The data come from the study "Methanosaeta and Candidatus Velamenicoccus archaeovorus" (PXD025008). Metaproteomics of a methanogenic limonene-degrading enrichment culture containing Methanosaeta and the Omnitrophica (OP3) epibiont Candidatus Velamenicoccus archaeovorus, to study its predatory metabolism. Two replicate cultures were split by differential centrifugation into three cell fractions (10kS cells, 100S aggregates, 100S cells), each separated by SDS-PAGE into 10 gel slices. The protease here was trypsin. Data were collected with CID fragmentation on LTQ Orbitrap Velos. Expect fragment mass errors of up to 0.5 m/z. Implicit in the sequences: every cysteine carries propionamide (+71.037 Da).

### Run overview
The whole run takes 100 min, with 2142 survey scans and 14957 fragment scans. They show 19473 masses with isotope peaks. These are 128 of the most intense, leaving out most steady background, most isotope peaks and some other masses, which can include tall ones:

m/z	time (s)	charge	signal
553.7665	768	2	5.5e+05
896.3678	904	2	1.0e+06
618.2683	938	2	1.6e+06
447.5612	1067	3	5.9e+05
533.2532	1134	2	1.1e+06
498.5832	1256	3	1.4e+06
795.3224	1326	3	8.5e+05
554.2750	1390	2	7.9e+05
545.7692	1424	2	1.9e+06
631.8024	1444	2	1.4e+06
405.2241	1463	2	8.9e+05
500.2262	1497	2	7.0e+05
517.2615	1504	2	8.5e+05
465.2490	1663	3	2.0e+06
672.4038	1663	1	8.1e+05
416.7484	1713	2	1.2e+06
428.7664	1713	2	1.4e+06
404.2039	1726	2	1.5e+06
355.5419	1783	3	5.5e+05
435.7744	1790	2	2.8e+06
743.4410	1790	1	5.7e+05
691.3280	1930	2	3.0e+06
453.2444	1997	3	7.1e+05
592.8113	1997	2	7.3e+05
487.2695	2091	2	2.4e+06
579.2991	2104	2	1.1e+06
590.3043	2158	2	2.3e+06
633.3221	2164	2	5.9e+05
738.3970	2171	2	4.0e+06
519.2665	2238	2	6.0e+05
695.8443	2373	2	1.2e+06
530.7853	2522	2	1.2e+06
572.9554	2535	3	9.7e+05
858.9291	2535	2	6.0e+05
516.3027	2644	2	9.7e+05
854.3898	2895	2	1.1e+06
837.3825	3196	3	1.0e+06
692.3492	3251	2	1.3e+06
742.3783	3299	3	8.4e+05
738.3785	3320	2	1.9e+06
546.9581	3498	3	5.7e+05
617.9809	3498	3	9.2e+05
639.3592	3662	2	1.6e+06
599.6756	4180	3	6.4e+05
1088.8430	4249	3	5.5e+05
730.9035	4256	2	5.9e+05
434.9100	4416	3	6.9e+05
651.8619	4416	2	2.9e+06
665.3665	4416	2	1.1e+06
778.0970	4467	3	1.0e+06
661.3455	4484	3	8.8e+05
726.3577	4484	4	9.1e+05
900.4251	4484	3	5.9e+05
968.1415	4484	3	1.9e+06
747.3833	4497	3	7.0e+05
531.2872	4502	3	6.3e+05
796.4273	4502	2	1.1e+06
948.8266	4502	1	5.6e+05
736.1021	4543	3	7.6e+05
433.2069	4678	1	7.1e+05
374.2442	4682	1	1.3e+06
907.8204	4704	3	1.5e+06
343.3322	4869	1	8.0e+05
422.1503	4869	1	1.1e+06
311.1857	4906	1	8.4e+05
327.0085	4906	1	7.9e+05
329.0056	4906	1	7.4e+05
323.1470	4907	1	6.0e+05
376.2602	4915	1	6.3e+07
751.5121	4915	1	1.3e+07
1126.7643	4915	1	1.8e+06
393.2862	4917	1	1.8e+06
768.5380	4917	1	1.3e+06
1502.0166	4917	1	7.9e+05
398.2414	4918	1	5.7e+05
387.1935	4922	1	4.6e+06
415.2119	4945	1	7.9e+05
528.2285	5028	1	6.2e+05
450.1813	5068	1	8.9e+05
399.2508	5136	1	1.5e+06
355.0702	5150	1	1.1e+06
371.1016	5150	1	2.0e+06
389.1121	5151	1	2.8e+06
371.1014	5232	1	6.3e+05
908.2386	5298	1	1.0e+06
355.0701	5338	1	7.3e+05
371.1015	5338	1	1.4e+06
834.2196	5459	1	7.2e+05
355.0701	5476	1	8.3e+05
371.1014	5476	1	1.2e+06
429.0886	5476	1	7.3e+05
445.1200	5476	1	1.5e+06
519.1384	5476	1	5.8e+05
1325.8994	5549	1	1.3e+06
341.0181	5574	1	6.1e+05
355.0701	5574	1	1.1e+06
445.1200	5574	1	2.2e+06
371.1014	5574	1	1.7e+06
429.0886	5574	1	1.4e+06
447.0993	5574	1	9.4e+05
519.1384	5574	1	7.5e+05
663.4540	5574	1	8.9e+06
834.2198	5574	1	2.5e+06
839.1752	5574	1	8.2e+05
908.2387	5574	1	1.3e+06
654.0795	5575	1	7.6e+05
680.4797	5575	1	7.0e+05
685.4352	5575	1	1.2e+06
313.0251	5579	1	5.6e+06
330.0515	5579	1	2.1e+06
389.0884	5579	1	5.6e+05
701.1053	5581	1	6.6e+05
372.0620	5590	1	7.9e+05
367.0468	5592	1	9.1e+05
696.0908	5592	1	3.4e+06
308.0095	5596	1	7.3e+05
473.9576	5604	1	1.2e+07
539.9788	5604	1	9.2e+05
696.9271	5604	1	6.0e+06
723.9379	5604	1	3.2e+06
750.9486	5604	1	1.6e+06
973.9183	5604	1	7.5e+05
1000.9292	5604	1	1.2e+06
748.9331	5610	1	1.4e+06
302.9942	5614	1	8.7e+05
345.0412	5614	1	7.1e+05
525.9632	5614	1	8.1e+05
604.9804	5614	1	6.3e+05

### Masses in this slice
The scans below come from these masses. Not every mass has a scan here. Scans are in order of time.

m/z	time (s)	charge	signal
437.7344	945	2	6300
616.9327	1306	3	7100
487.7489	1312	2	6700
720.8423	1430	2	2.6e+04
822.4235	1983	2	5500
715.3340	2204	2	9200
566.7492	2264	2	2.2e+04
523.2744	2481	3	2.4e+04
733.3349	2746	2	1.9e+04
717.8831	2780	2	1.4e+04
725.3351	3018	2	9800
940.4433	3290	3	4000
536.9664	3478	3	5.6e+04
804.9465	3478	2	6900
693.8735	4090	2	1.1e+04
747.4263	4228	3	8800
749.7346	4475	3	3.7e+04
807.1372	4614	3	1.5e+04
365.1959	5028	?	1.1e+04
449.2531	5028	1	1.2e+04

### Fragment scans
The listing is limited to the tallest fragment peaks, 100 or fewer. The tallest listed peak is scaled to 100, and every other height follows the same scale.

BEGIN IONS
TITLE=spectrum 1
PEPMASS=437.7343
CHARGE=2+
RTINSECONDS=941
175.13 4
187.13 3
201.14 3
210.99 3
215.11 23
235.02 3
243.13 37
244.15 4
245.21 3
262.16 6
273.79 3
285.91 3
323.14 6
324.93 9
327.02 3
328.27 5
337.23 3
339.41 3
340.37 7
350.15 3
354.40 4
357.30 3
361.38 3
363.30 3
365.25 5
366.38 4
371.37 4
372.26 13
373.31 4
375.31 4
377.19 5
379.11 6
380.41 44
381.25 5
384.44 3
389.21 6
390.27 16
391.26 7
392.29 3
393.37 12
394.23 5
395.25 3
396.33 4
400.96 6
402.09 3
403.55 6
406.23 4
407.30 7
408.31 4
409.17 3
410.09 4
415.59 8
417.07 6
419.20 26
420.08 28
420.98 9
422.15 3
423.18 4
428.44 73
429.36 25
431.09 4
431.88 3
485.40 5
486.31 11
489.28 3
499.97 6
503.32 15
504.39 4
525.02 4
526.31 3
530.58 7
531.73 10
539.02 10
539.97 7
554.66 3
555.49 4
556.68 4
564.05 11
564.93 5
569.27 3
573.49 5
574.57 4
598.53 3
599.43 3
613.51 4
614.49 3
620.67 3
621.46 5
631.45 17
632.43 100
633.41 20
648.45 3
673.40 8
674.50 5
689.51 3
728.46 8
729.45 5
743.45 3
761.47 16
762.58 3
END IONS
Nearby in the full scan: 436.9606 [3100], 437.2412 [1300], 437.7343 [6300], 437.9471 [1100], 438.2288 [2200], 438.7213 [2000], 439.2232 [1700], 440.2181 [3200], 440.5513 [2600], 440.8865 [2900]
Possible peptides:
  IEEIQSR (prob. 98%)
Interpreted peaks: {"175.13": "y1", "262.16": "y2", "390.27": "y3", "503.32": "y4", "632.43": "y5", "761.47": "y6", "243.13": "b2", "372.26": "b3", "486.31": "y4-NH3", "743.45": "y6-H2O", "215.11": "a2", "428.44": "prec-H2O++", "504.39": "y4 13C", "633.41": "y5 13C", "762.58": "y6 13C"}

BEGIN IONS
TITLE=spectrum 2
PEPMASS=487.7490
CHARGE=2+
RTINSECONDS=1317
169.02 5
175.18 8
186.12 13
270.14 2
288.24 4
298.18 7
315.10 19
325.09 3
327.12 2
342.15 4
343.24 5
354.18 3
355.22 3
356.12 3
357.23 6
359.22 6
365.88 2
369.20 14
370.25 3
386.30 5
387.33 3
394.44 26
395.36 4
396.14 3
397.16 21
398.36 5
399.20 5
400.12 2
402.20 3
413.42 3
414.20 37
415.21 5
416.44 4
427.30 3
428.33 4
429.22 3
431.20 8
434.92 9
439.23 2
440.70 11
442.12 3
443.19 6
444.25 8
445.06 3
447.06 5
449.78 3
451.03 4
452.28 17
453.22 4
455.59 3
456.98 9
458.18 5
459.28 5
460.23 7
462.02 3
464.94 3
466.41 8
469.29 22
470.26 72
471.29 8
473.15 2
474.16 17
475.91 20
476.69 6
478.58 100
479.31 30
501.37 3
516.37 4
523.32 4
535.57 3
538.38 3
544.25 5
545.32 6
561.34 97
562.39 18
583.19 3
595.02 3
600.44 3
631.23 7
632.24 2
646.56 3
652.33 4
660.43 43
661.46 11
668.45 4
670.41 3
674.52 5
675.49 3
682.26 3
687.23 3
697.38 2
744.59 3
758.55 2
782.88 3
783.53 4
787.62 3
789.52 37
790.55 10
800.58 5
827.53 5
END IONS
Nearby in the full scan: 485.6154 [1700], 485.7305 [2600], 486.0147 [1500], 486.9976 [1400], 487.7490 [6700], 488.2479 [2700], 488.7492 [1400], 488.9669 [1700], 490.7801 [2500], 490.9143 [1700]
Possible peptides:
  ANEVSDAIR (prob. 99%)
Interpreted peaks: {"175.18": "y1", "288.24": "y2", "359.22": "y3", "474.16": "y4", "561.34": "y5", "660.43": "y6", "789.52": "y7", "452.28": "y8++", "186.12": "b2", "315.10": "b3", "414.20": "b4", "687.23": "b7", "544.25": "y5-NH3", "298.18": "b3-NH3", "397.16": "b4-NH3", "478.58": "prec-H2O++", "415.21": "b4 13C", "562.39": "y5 13C", "661.46": "y6 13C", "790.55": "y7 13C"}

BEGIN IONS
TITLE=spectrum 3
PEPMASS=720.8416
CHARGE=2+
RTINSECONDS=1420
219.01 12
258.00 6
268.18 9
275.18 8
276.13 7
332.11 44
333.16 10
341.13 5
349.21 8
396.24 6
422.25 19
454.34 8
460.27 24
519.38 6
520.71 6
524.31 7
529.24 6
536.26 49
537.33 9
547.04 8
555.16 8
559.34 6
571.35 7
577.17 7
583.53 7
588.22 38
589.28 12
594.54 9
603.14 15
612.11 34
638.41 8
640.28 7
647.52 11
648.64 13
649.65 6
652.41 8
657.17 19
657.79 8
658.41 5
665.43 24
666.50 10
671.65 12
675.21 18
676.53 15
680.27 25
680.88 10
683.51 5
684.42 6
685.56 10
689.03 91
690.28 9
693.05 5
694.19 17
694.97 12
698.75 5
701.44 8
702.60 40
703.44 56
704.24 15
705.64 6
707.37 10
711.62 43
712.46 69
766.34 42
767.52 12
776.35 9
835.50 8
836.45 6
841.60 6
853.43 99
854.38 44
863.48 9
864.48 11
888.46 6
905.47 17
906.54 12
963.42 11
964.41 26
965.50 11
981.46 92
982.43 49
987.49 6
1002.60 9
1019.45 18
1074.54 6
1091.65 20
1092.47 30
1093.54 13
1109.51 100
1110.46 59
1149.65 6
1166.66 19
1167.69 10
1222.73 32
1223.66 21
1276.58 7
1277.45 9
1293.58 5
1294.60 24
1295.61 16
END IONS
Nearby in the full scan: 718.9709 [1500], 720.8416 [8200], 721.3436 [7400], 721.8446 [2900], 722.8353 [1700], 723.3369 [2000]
Possible peptides:
  M[Oxidation]ALQQSTENFQK (prob. 99%)
Interpreted peaks: {"275.18": "y2", "422.25": "y3", "536.26": "y4", "665.43": "y5", "766.34": "y6", "853.43": "y7", "981.46": "y8", "1109.51": "y9", "555.16": "y9++", "1222.73": "y10", "612.11": "y10++", "1293.58": "y11", "647.52": "y11++", "219.01": "b2", "332.11": "b3", "460.27": "b4", "588.22": "b5", "675.21": "b6", "776.35": "b7", "905.47": "b8", "1019.45": "b9", "1294.60": "b11", "835.50": "y7-H2O", "963.42": "y8-H2O", "964.41": "y8-NH3", "1092.47": "y9-NH3", "571.35": "b5-NH3", "888.46": "b8-NH3", "1277.45": "b11-NH3", "711.62": "prec-H2O++", "537.33": "y4 13C", "589.28": "b5 13C", "666.50": "y5 13C", "767.52": "y6 13C", "854.38": "y7 13C", "906.54": "b8 13C", "965.50": "y8-NH3 13C", "982.43": "y8 13C", "1093.54": "y9-NH3 13C", "1110.46": "y9 13C", "1223.66": "y10 13C", "1295.61": "b11 13C"}

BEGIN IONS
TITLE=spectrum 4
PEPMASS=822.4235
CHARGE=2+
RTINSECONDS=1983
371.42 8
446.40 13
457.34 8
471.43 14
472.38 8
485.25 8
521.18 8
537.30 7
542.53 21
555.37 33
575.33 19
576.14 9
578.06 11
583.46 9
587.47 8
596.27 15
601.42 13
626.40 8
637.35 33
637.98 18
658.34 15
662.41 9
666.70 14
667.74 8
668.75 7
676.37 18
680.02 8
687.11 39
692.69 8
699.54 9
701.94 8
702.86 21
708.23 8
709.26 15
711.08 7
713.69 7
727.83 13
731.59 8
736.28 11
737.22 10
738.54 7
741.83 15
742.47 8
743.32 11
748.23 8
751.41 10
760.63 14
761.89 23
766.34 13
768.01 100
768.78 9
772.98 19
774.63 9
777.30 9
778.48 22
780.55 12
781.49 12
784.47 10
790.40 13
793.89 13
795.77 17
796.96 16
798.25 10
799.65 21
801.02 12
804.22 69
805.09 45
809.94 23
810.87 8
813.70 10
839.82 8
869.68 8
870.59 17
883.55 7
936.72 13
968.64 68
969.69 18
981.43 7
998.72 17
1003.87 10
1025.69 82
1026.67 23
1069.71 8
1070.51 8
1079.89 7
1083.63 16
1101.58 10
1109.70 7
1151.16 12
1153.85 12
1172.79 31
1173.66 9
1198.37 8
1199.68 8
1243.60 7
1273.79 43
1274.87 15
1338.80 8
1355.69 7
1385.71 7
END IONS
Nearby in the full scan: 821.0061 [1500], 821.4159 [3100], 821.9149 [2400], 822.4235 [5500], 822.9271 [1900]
Possible peptides:
  ATVVTM[Oxidation]GPPQAESALR (prob. 99%)
Interpreted peaks: {"446.40": "y4", "575.33": "y5", "774.63": "y7", "968.64": "y9", "1025.69": "y10", "1172.79": "y11", "1273.79": "y12", "637.35": "y12++", "687.11": "y13++", "371.42": "b4", "676.37": "b7", "870.59": "b9", "998.72": "b10", "1069.71": "b11", "1355.69": "y13-NH3", "601.42": "b6-H2O", "658.34": "b7-H2O", "1338.80": "b14-H2O", "813.70": "prec-H2O++", "576.14": "y5 13C", "969.69": "y9 13C", "1026.67": "y10 13C", "1173.66": "y11 13C", "1274.87": "y12 13C"}

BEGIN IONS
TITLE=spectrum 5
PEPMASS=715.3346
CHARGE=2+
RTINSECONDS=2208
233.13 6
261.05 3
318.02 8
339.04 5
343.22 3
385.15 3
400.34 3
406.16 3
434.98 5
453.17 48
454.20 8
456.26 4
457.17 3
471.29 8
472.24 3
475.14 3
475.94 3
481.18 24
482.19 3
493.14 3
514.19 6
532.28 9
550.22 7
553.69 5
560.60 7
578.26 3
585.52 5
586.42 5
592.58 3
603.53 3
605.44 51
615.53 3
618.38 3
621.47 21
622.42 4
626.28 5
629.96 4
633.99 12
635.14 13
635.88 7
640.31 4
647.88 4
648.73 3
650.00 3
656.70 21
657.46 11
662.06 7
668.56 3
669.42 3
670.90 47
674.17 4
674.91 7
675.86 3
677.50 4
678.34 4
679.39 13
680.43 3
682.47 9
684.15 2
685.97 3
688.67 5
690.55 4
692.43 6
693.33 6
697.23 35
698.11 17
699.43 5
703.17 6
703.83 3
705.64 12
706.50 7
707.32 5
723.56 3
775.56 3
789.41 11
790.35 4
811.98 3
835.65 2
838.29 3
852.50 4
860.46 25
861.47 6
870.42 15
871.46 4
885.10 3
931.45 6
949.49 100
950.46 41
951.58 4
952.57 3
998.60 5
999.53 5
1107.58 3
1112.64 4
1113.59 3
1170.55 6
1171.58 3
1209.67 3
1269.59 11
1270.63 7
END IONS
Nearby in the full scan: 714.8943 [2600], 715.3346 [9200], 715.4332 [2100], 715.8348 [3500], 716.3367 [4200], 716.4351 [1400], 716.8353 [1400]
Possible peptides:
  YGPYPEYKGDVAA (prob. 99%)
Interpreted peaks: {"949.49": "y9", "1112.64": "y10", "1209.67": "y11", "605.44": "y11++", "633.99": "y12++", "481.18": "b4", "578.26": "b5", "870.42": "b7", "998.60": "b8", "1170.55": "b10", "1269.59": "b11", "670.90": "b12++", "931.45": "y9-H2O", "453.17": "a4", "550.22": "a5", "679.39": "a6", "482.19": "b4 13C", "871.46": "b7 13C", "950.46": "y9 13C", "1113.59": "y10 13C", "1171.58": "b10 13C", "1270.63": "b11 13C"}

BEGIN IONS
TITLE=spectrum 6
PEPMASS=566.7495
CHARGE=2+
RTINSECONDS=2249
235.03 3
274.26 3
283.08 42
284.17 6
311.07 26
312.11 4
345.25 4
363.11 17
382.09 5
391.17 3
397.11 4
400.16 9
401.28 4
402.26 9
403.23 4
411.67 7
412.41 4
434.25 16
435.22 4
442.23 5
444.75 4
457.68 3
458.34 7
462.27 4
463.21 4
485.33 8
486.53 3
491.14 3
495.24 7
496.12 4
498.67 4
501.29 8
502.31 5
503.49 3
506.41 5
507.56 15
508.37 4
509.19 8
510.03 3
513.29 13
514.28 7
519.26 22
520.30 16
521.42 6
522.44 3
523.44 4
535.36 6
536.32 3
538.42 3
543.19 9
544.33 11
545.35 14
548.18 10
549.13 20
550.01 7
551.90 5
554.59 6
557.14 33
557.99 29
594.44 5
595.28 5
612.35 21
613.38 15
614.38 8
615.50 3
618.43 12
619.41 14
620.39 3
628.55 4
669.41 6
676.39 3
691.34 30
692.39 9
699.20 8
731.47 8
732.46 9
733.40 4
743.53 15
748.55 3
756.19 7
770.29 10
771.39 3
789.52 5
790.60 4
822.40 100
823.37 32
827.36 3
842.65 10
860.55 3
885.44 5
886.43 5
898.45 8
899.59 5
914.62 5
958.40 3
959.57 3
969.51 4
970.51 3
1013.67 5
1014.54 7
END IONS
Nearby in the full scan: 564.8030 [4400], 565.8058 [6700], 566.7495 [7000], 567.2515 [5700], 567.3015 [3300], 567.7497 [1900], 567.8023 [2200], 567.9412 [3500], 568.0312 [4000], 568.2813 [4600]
Possible peptides:
  YFMEQAGMR (prob. 99%)
Interpreted peaks: {"363.11": "y3", "434.25": "y4", "691.34": "y6", "822.40": "y7", "969.51": "y8", "311.07": "b2", "442.23": "b3", "699.20": "b5", "770.29": "b6", "827.36": "b7", "958.40": "b8", "283.08": "a2", "543.19": "a4", "435.22": "y4 13C", "692.39": "y6 13C", "771.39": "b6 13C", "823.37": "y7 13C", "970.51": "y8 13C"}

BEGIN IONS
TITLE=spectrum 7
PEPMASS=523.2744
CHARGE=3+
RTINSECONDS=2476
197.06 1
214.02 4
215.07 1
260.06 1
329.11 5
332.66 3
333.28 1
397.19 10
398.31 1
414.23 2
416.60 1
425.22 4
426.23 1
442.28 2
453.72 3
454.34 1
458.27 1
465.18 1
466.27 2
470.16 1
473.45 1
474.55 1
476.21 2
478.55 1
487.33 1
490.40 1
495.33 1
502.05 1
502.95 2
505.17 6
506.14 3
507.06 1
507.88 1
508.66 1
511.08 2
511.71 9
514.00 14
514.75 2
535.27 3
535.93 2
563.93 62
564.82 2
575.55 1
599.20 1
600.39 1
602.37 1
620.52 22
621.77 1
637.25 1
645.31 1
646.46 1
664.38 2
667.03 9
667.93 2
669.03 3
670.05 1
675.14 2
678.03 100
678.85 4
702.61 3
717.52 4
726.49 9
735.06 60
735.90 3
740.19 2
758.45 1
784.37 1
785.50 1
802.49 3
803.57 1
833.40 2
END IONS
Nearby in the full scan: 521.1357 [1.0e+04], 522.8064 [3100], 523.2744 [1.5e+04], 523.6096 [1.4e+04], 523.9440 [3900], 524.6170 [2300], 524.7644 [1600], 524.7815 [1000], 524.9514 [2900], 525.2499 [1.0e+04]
Possible peptides:
  VNDLGYLETPYRK (prob. 99%)
Interpreted peaks: {"332.66": "y5++", "397.19": "y6++", "453.72": "y7++", "535.27": "y8++", "563.93": "y9++", "620.52": "y10++", "678.03": "y11++", "735.06": "y12++", "214.02": "b2", "329.11": "b3", "669.03": "y11-H2O++", "425.22": "b4-NH3", "426.23": "b4-NH3 13C"}

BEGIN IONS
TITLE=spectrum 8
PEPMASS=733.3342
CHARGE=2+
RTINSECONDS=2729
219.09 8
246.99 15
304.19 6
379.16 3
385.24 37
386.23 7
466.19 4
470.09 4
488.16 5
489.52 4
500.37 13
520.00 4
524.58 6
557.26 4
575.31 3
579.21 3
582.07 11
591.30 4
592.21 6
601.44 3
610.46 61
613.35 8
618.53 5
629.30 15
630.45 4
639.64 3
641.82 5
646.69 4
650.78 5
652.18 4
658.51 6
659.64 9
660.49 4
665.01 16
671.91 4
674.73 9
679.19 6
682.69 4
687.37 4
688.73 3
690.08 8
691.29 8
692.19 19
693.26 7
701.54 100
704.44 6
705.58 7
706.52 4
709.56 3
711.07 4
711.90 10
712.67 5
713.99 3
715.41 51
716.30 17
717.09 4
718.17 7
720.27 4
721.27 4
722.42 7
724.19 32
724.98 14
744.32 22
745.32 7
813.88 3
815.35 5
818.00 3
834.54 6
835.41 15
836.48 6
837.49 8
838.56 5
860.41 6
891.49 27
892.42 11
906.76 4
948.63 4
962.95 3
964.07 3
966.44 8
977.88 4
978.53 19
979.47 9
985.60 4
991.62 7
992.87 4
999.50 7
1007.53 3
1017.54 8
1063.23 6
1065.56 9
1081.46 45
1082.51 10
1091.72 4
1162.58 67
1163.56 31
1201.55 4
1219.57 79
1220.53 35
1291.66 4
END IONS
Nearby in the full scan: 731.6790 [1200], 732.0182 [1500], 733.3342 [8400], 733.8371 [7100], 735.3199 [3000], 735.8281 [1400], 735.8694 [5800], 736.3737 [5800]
Possible peptides:
  M[Oxidation]VGPSSFDEDPLR (prob. 99%)
Interpreted peaks: {"385.24": "y3", "500.37": "y4", "629.30": "y5", "744.32": "y6", "891.49": "y7", "978.53": "y8", "1065.56": "y9", "1162.58": "y10", "582.07": "y10++", "1219.57": "y11", "610.46": "y11++", "246.99": "b2", "304.19": "b3", "488.16": "b5", "575.31": "b6", "722.42": "b7", "837.49": "b8", "966.44": "b9", "1081.46": "b10", "1291.66": "b12", "1201.55": "y11-H2O", "470.09": "b5-H2O", "557.26": "b6-H2O", "704.44": "b7-H2O", "219.09": "a2", "724.19": "prec-H2O++", "386.23": "y3 13C", "630.45": "y5 13C", "745.32": "y6 13C", "838.56": "b8 13C", "892.42": "y7 13C", "979.47": "y8 13C", "1082.51": "b10 13C", "1163.56": "y10 13C", "1220.53": "y11 13C"}

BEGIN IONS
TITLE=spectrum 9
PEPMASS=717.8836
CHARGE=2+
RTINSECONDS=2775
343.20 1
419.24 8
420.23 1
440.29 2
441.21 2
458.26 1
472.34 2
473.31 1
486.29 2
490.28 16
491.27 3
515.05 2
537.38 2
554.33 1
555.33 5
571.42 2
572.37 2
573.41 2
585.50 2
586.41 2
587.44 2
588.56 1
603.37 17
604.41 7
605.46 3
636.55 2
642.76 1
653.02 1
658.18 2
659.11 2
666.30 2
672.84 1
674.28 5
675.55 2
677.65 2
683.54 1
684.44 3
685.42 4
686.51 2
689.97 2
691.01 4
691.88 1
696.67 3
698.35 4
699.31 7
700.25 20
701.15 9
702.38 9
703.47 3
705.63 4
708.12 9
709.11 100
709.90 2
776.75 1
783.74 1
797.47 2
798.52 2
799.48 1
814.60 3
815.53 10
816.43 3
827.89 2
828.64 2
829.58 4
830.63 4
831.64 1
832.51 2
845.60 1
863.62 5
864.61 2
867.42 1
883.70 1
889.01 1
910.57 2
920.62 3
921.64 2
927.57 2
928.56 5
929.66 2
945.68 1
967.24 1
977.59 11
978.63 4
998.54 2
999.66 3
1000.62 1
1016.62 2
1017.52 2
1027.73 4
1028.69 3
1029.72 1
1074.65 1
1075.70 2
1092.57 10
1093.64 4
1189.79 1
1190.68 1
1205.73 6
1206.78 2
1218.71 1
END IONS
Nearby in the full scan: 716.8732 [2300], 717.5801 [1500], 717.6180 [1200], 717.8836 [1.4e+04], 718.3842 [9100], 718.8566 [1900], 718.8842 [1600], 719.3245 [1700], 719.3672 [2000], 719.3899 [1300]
Possible peptides:
  QTIDGGFIIAGNTK (prob. 99%)
Interpreted peaks: {"419.24": "y4", "490.28": "y5", "603.37": "y6", "863.62": "y8", "920.62": "y9", "977.59": "y10", "1092.57": "y11", "1205.73": "y12", "1016.62": "b10", "698.35": "y7-H2O", "440.29": "b4-H2O", "441.21": "b4-NH3", "555.33": "b6-NH3", "702.38": "b7-NH3", "815.53": "b8-NH3", "928.56": "b9-NH3", "999.66": "b10-NH3", "709.11": "prec-H2O++", "420.23": "y4 13C", "491.27": "y5 13C", "604.41": "y6 13C", "703.47": "b7-NH3 13C", "816.43": "b8-NH3 13C", "864.61": "y8 13C", "921.64": "y9 13C", "929.66": "b9-NH3 13C", "978.63": "y10 13C", "1000.62": "b10-NH3 13C", "1093.64": "y11 13C", "1206.78": "y12 13C"}

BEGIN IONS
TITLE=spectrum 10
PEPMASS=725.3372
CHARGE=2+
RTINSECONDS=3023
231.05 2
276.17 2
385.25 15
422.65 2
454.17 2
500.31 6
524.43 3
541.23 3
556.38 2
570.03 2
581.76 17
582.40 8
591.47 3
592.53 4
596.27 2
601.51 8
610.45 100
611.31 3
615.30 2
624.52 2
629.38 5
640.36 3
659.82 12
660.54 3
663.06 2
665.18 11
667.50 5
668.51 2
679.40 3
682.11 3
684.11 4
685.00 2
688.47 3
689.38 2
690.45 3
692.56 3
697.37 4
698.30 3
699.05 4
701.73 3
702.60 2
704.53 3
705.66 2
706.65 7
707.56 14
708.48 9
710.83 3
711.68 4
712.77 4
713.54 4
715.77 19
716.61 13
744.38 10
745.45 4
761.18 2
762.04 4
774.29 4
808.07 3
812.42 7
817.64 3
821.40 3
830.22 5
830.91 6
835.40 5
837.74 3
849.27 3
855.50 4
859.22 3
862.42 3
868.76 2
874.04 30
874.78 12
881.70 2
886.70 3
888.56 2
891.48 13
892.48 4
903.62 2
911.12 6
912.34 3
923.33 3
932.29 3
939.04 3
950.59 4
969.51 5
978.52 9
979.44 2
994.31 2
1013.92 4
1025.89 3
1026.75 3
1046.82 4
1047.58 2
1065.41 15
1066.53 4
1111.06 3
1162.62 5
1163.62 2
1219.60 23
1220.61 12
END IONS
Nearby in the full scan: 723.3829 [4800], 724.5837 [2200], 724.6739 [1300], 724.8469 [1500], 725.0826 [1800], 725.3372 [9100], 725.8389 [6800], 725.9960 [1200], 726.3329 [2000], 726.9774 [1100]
Against scan 8, this peptide measures about 15.99 Da lighter. Shared peaks include that scan's y4, y5, y6, y7, y8, y10++, y11 and y11++. Shifted by that mass: scan 8's b8 to 821.40, b10 to 1065.41.
Possible peptides:
  MVGPSSFDEDPLR (prob. 99%)
Interpreted peaks: {"500.31": "y4", "629.38": "y5", "744.38": "y6", "891.48": "y7", "978.52": "y8", "581.76": "y10++", "1219.60": "y11", "610.45": "y11++", "659.82": "y12++", "821.40": "b8", "1065.41": "b10", "601.51": "y11-H2O++", "454.17": "b5-H2O", "541.23": "b6-H2O", "385.25": "b4 or y3", "745.45": "y6 13C", "892.48": "y7 13C", "979.44": "y8 13C", "1066.53": "b10 13C", "1220.61": "y11 13C"}

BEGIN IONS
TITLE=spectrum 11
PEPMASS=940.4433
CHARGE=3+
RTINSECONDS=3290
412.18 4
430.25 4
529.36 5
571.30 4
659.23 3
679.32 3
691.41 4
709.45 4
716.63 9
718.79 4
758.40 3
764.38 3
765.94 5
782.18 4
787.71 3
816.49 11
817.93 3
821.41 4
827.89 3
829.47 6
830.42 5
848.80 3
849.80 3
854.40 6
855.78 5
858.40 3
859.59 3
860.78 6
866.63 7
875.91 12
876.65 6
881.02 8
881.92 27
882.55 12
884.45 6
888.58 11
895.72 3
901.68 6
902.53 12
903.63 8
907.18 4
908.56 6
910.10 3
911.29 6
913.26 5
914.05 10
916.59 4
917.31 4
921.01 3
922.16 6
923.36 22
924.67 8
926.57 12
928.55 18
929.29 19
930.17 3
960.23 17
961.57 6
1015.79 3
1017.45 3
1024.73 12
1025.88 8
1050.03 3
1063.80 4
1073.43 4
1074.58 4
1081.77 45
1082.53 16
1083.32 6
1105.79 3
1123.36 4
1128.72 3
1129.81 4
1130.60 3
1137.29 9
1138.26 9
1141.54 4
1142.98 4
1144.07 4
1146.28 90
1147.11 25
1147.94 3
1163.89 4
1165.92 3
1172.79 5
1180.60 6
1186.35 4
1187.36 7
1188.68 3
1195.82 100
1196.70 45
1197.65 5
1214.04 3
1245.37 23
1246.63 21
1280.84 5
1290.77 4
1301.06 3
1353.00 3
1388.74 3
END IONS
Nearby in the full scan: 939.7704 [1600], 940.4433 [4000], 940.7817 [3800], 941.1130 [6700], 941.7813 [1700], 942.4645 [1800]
Possible peptides:
  ASTAVVENEDGDTVGM[Oxidation]VSVLSDITHEK (prob. 99%)
Interpreted peaks: {"829.47": "y7", "1128.72": "y10", "716.63": "y13++", "816.49": "y15++", "902.53": "y17++", "960.23": "y18++", "1024.73": "y19++", "1081.77": "y20++", "1146.28": "y21++", "1195.82": "y22++", "1245.37": "y23++", "430.25": "b5", "529.36": "b6", "1073.43": "b11", "1388.74": "b14", "1137.29": "y21-H2O++"}

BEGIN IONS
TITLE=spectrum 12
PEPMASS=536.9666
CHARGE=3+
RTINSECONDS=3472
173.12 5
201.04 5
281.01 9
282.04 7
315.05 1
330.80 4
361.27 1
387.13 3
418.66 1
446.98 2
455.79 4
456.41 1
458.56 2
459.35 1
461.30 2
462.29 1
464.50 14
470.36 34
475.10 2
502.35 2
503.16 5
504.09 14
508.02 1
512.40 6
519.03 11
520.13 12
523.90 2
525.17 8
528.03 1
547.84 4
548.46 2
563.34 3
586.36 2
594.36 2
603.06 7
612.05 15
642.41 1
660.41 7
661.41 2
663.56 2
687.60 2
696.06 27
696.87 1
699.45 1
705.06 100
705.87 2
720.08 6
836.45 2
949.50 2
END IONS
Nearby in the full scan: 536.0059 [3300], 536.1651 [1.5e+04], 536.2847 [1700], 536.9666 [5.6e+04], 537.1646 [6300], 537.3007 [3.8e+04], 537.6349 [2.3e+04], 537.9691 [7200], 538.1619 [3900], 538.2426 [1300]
Possible peptides:
  SLWQAIHIPTTVSR (prob. 99%)
Interpreted peaks: {"563.34": "y5", "660.41": "y6", "330.80": "y6++", "455.79": "y8++", "512.40": "y9++", "547.84": "y10++", "612.05": "y11++", "705.06": "y12++", "470.36": "y12+++", "201.04": "b2", "836.45": "b7", "475.10": "b8++", "523.90": "b9++", "504.09": "y9-NH3++", "603.06": "y11-H2O++", "696.06": "y12-H2O++", "464.50": "y12-H2O+++", "173.12": "a2", "661.41": "y6 13C"}

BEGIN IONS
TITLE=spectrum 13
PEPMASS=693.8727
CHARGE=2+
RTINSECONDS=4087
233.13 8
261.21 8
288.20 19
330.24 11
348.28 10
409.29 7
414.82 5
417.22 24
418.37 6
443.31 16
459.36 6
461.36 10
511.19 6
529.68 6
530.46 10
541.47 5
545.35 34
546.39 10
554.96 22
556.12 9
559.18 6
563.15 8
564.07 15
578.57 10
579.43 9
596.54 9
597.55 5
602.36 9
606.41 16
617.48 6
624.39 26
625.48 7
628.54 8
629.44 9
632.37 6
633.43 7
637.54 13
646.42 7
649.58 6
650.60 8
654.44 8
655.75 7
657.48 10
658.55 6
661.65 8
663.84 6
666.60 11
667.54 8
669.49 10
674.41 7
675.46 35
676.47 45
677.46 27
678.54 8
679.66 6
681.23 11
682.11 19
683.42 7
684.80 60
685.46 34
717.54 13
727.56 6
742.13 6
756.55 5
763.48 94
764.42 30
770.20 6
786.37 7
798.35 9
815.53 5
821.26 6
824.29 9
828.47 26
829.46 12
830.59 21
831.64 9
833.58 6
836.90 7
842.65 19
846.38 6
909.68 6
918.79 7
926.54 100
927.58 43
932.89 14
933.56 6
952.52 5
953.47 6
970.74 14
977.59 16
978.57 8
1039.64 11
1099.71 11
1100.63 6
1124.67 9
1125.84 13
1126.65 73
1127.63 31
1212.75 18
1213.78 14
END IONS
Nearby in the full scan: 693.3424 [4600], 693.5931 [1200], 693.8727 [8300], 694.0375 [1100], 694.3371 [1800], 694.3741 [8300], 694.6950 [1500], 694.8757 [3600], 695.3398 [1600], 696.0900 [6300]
Possible peptides:
  IFSLYAFQEIR (prob. 99%)
Interpreted peaks: {"288.20": "y2", "417.22": "y3", "545.35": "y4", "763.48": "y6", "926.54": "y7", "1039.64": "y8", "1126.65": "y9", "564.07": "y9++", "637.54": "y10++", "261.21": "b2", "348.28": "b3", "461.36": "b4", "624.39": "b5", "1099.71": "b9", "1212.75": "b10", "674.41": "y5-H2O", "330.24": "b3-H2O", "443.31": "b4-H2O", "606.41": "b5-H2O", "952.52": "b8-H2O", "953.47": "b8-NH3", "233.13": "a2", "684.80": "prec-H2O++", "418.37": "y3 13C", "546.39": "y4 13C", "625.48": "b5 13C", "764.42": "y6 13C", "927.58": "y7 13C", "1100.63": "b9 13C", "1127.63": "y9 13C", "1213.78": "b10 13C"}

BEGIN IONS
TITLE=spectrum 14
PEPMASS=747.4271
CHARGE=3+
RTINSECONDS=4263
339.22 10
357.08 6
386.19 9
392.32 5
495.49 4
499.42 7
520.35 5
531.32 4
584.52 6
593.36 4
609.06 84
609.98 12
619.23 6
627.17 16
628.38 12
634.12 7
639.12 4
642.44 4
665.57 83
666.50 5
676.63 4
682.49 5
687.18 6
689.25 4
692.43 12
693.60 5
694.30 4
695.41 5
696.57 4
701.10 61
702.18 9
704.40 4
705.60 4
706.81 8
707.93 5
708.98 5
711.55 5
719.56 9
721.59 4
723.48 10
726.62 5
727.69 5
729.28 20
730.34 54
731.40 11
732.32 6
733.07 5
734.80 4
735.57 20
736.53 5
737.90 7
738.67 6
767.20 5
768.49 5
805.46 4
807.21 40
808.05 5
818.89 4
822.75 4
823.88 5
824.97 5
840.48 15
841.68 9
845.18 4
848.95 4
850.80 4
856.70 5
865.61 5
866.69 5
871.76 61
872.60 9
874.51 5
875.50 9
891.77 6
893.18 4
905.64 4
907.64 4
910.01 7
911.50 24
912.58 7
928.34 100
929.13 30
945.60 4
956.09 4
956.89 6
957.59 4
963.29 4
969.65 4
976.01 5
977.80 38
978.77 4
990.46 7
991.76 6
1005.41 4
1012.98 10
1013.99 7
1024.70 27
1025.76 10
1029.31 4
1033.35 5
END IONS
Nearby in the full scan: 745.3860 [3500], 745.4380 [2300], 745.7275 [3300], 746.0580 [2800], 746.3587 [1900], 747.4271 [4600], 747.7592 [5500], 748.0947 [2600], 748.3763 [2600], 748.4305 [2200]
Possible peptides:
  SGAAVLEIVALPEIHLPPASQK (prob. 90%)
Interpreted peaks: {"609.06": "y11++", "665.57": "y12++", "701.10": "y13++", "807.21": "y15++", "871.76": "y16++", "928.34": "y17++", "977.80": "y18++", "1012.98": "y19++", "386.19": "b5", "840.48": "b9", "911.50": "b10", "1024.70": "b11", "723.48": "b8-H2O or y7-NH3", "912.58": "b10 13C", "1025.76": "b11 13C"}

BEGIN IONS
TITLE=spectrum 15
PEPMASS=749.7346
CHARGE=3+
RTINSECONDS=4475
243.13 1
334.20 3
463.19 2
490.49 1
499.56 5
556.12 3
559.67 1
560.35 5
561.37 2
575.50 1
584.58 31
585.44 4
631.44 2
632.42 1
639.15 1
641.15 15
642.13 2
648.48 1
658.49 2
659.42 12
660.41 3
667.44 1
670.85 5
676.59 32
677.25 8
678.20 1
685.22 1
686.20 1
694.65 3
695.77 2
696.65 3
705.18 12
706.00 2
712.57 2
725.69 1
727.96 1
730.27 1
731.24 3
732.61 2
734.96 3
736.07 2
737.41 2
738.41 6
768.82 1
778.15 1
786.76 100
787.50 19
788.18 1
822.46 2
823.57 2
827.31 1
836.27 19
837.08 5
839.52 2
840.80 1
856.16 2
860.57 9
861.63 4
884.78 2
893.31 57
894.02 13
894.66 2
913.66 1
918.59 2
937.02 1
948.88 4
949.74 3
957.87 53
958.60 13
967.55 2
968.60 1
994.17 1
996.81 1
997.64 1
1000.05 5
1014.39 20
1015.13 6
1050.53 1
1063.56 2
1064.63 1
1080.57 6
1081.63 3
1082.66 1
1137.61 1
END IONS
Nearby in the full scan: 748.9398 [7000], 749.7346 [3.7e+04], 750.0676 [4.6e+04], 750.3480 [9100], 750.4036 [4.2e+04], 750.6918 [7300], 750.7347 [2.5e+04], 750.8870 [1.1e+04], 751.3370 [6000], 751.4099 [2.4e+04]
Possible peptides:
  GYLENVYQIGLHPLTNFLR (prob. 99%)
Interpreted peaks: {"860.57": "y7", "499.56": "y8++", "556.12": "y9++", "584.58": "y10++", "641.15": "y11++", "705.18": "y12++", "786.76": "y13++", "836.27": "y14++", "893.31": "y15++", "957.87": "y16++", "1014.39": "y17++", "334.20": "b3", "463.19": "b4", "1080.57": "b9", "694.65": "b12++", "659.42": "b6-NH3", "822.46": "b7-NH3", "676.59": "y17+++ or b6", "660.41": "b6-NH3 13C", "861.63": "y7 13C", "1081.63": "b9 13C"}

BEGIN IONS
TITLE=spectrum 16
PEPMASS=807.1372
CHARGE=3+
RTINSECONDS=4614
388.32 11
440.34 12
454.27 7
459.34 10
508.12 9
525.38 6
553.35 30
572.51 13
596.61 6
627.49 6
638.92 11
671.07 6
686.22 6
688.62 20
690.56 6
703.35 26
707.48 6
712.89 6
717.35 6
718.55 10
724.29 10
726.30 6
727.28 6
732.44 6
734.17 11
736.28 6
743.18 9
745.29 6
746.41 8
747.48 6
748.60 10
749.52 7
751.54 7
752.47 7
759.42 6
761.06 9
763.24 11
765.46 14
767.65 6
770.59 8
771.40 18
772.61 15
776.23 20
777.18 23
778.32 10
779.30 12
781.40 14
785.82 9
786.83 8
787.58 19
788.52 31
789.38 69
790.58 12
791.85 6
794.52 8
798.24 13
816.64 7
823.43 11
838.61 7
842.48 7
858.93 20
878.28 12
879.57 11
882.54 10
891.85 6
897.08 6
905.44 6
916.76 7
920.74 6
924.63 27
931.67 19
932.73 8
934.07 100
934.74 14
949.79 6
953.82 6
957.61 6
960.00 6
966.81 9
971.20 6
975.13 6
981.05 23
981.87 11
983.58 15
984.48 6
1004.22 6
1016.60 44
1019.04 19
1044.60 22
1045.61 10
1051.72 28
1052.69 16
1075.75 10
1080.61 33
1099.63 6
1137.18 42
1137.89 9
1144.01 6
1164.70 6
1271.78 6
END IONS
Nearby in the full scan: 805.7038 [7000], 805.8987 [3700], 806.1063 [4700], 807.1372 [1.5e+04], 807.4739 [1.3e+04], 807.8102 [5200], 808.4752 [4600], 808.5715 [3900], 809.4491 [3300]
Possible peptides:
  IGVIAVPDIAAQQVLDLMLAAGIK (prob. 99%)
Interpreted peaks: {"388.32": "y4", "459.34": "y5", "703.35": "y7", "816.64": "y8", "1044.60": "y10", "1271.78": "y12", "771.40": "y15++", "934.07": "y18++", "983.58": "y19++", "1019.04": "y20++", "1075.75": "y21++", "454.27": "b5", "553.35": "b6", "765.46": "b8", "638.92": "b13++", "688.62": "b14++", "858.93": "b17++", "924.63": "b18++", "981.05": "b19++", "1016.60": "b20++", "1080.61": "b22++", "1137.18": "b23++", "572.51": "y6 or y11++", "931.67": "y9 or b10-H2O", "1045.61": "y10 13C"}

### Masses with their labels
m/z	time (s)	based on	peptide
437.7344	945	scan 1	IEEIQSR
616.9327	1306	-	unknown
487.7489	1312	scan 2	ANEVSDAIR
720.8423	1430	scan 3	M[Oxidation]ALQQSTENFQK
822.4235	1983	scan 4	ATVVTM[Oxidation]GPPQAESALR
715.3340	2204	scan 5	YGPYPEYKGDVAA
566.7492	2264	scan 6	YFMEQAGMR
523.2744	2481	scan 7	VNDLGYLETPYRK
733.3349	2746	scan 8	M[Oxidation]VGPSSFDEDPLR
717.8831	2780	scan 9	QTIDGGFIIAGNTK
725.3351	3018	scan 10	MVGPSSFDEDPLR
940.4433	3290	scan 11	ASTAVVENEDGDTVGM[Oxidation]VSVLSDITHEK
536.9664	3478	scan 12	SLWQAIHIPTTVSR
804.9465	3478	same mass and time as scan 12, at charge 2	SLWQAIHIPTTVSR
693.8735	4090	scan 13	IFSLYAFQEIR
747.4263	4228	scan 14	SGAAVLEIVALPEIHLPPASQK
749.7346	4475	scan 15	GYLENVYQIGLHPLTNFLR
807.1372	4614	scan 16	IGVIAVPDIAAQQVLDLMLAAGIK
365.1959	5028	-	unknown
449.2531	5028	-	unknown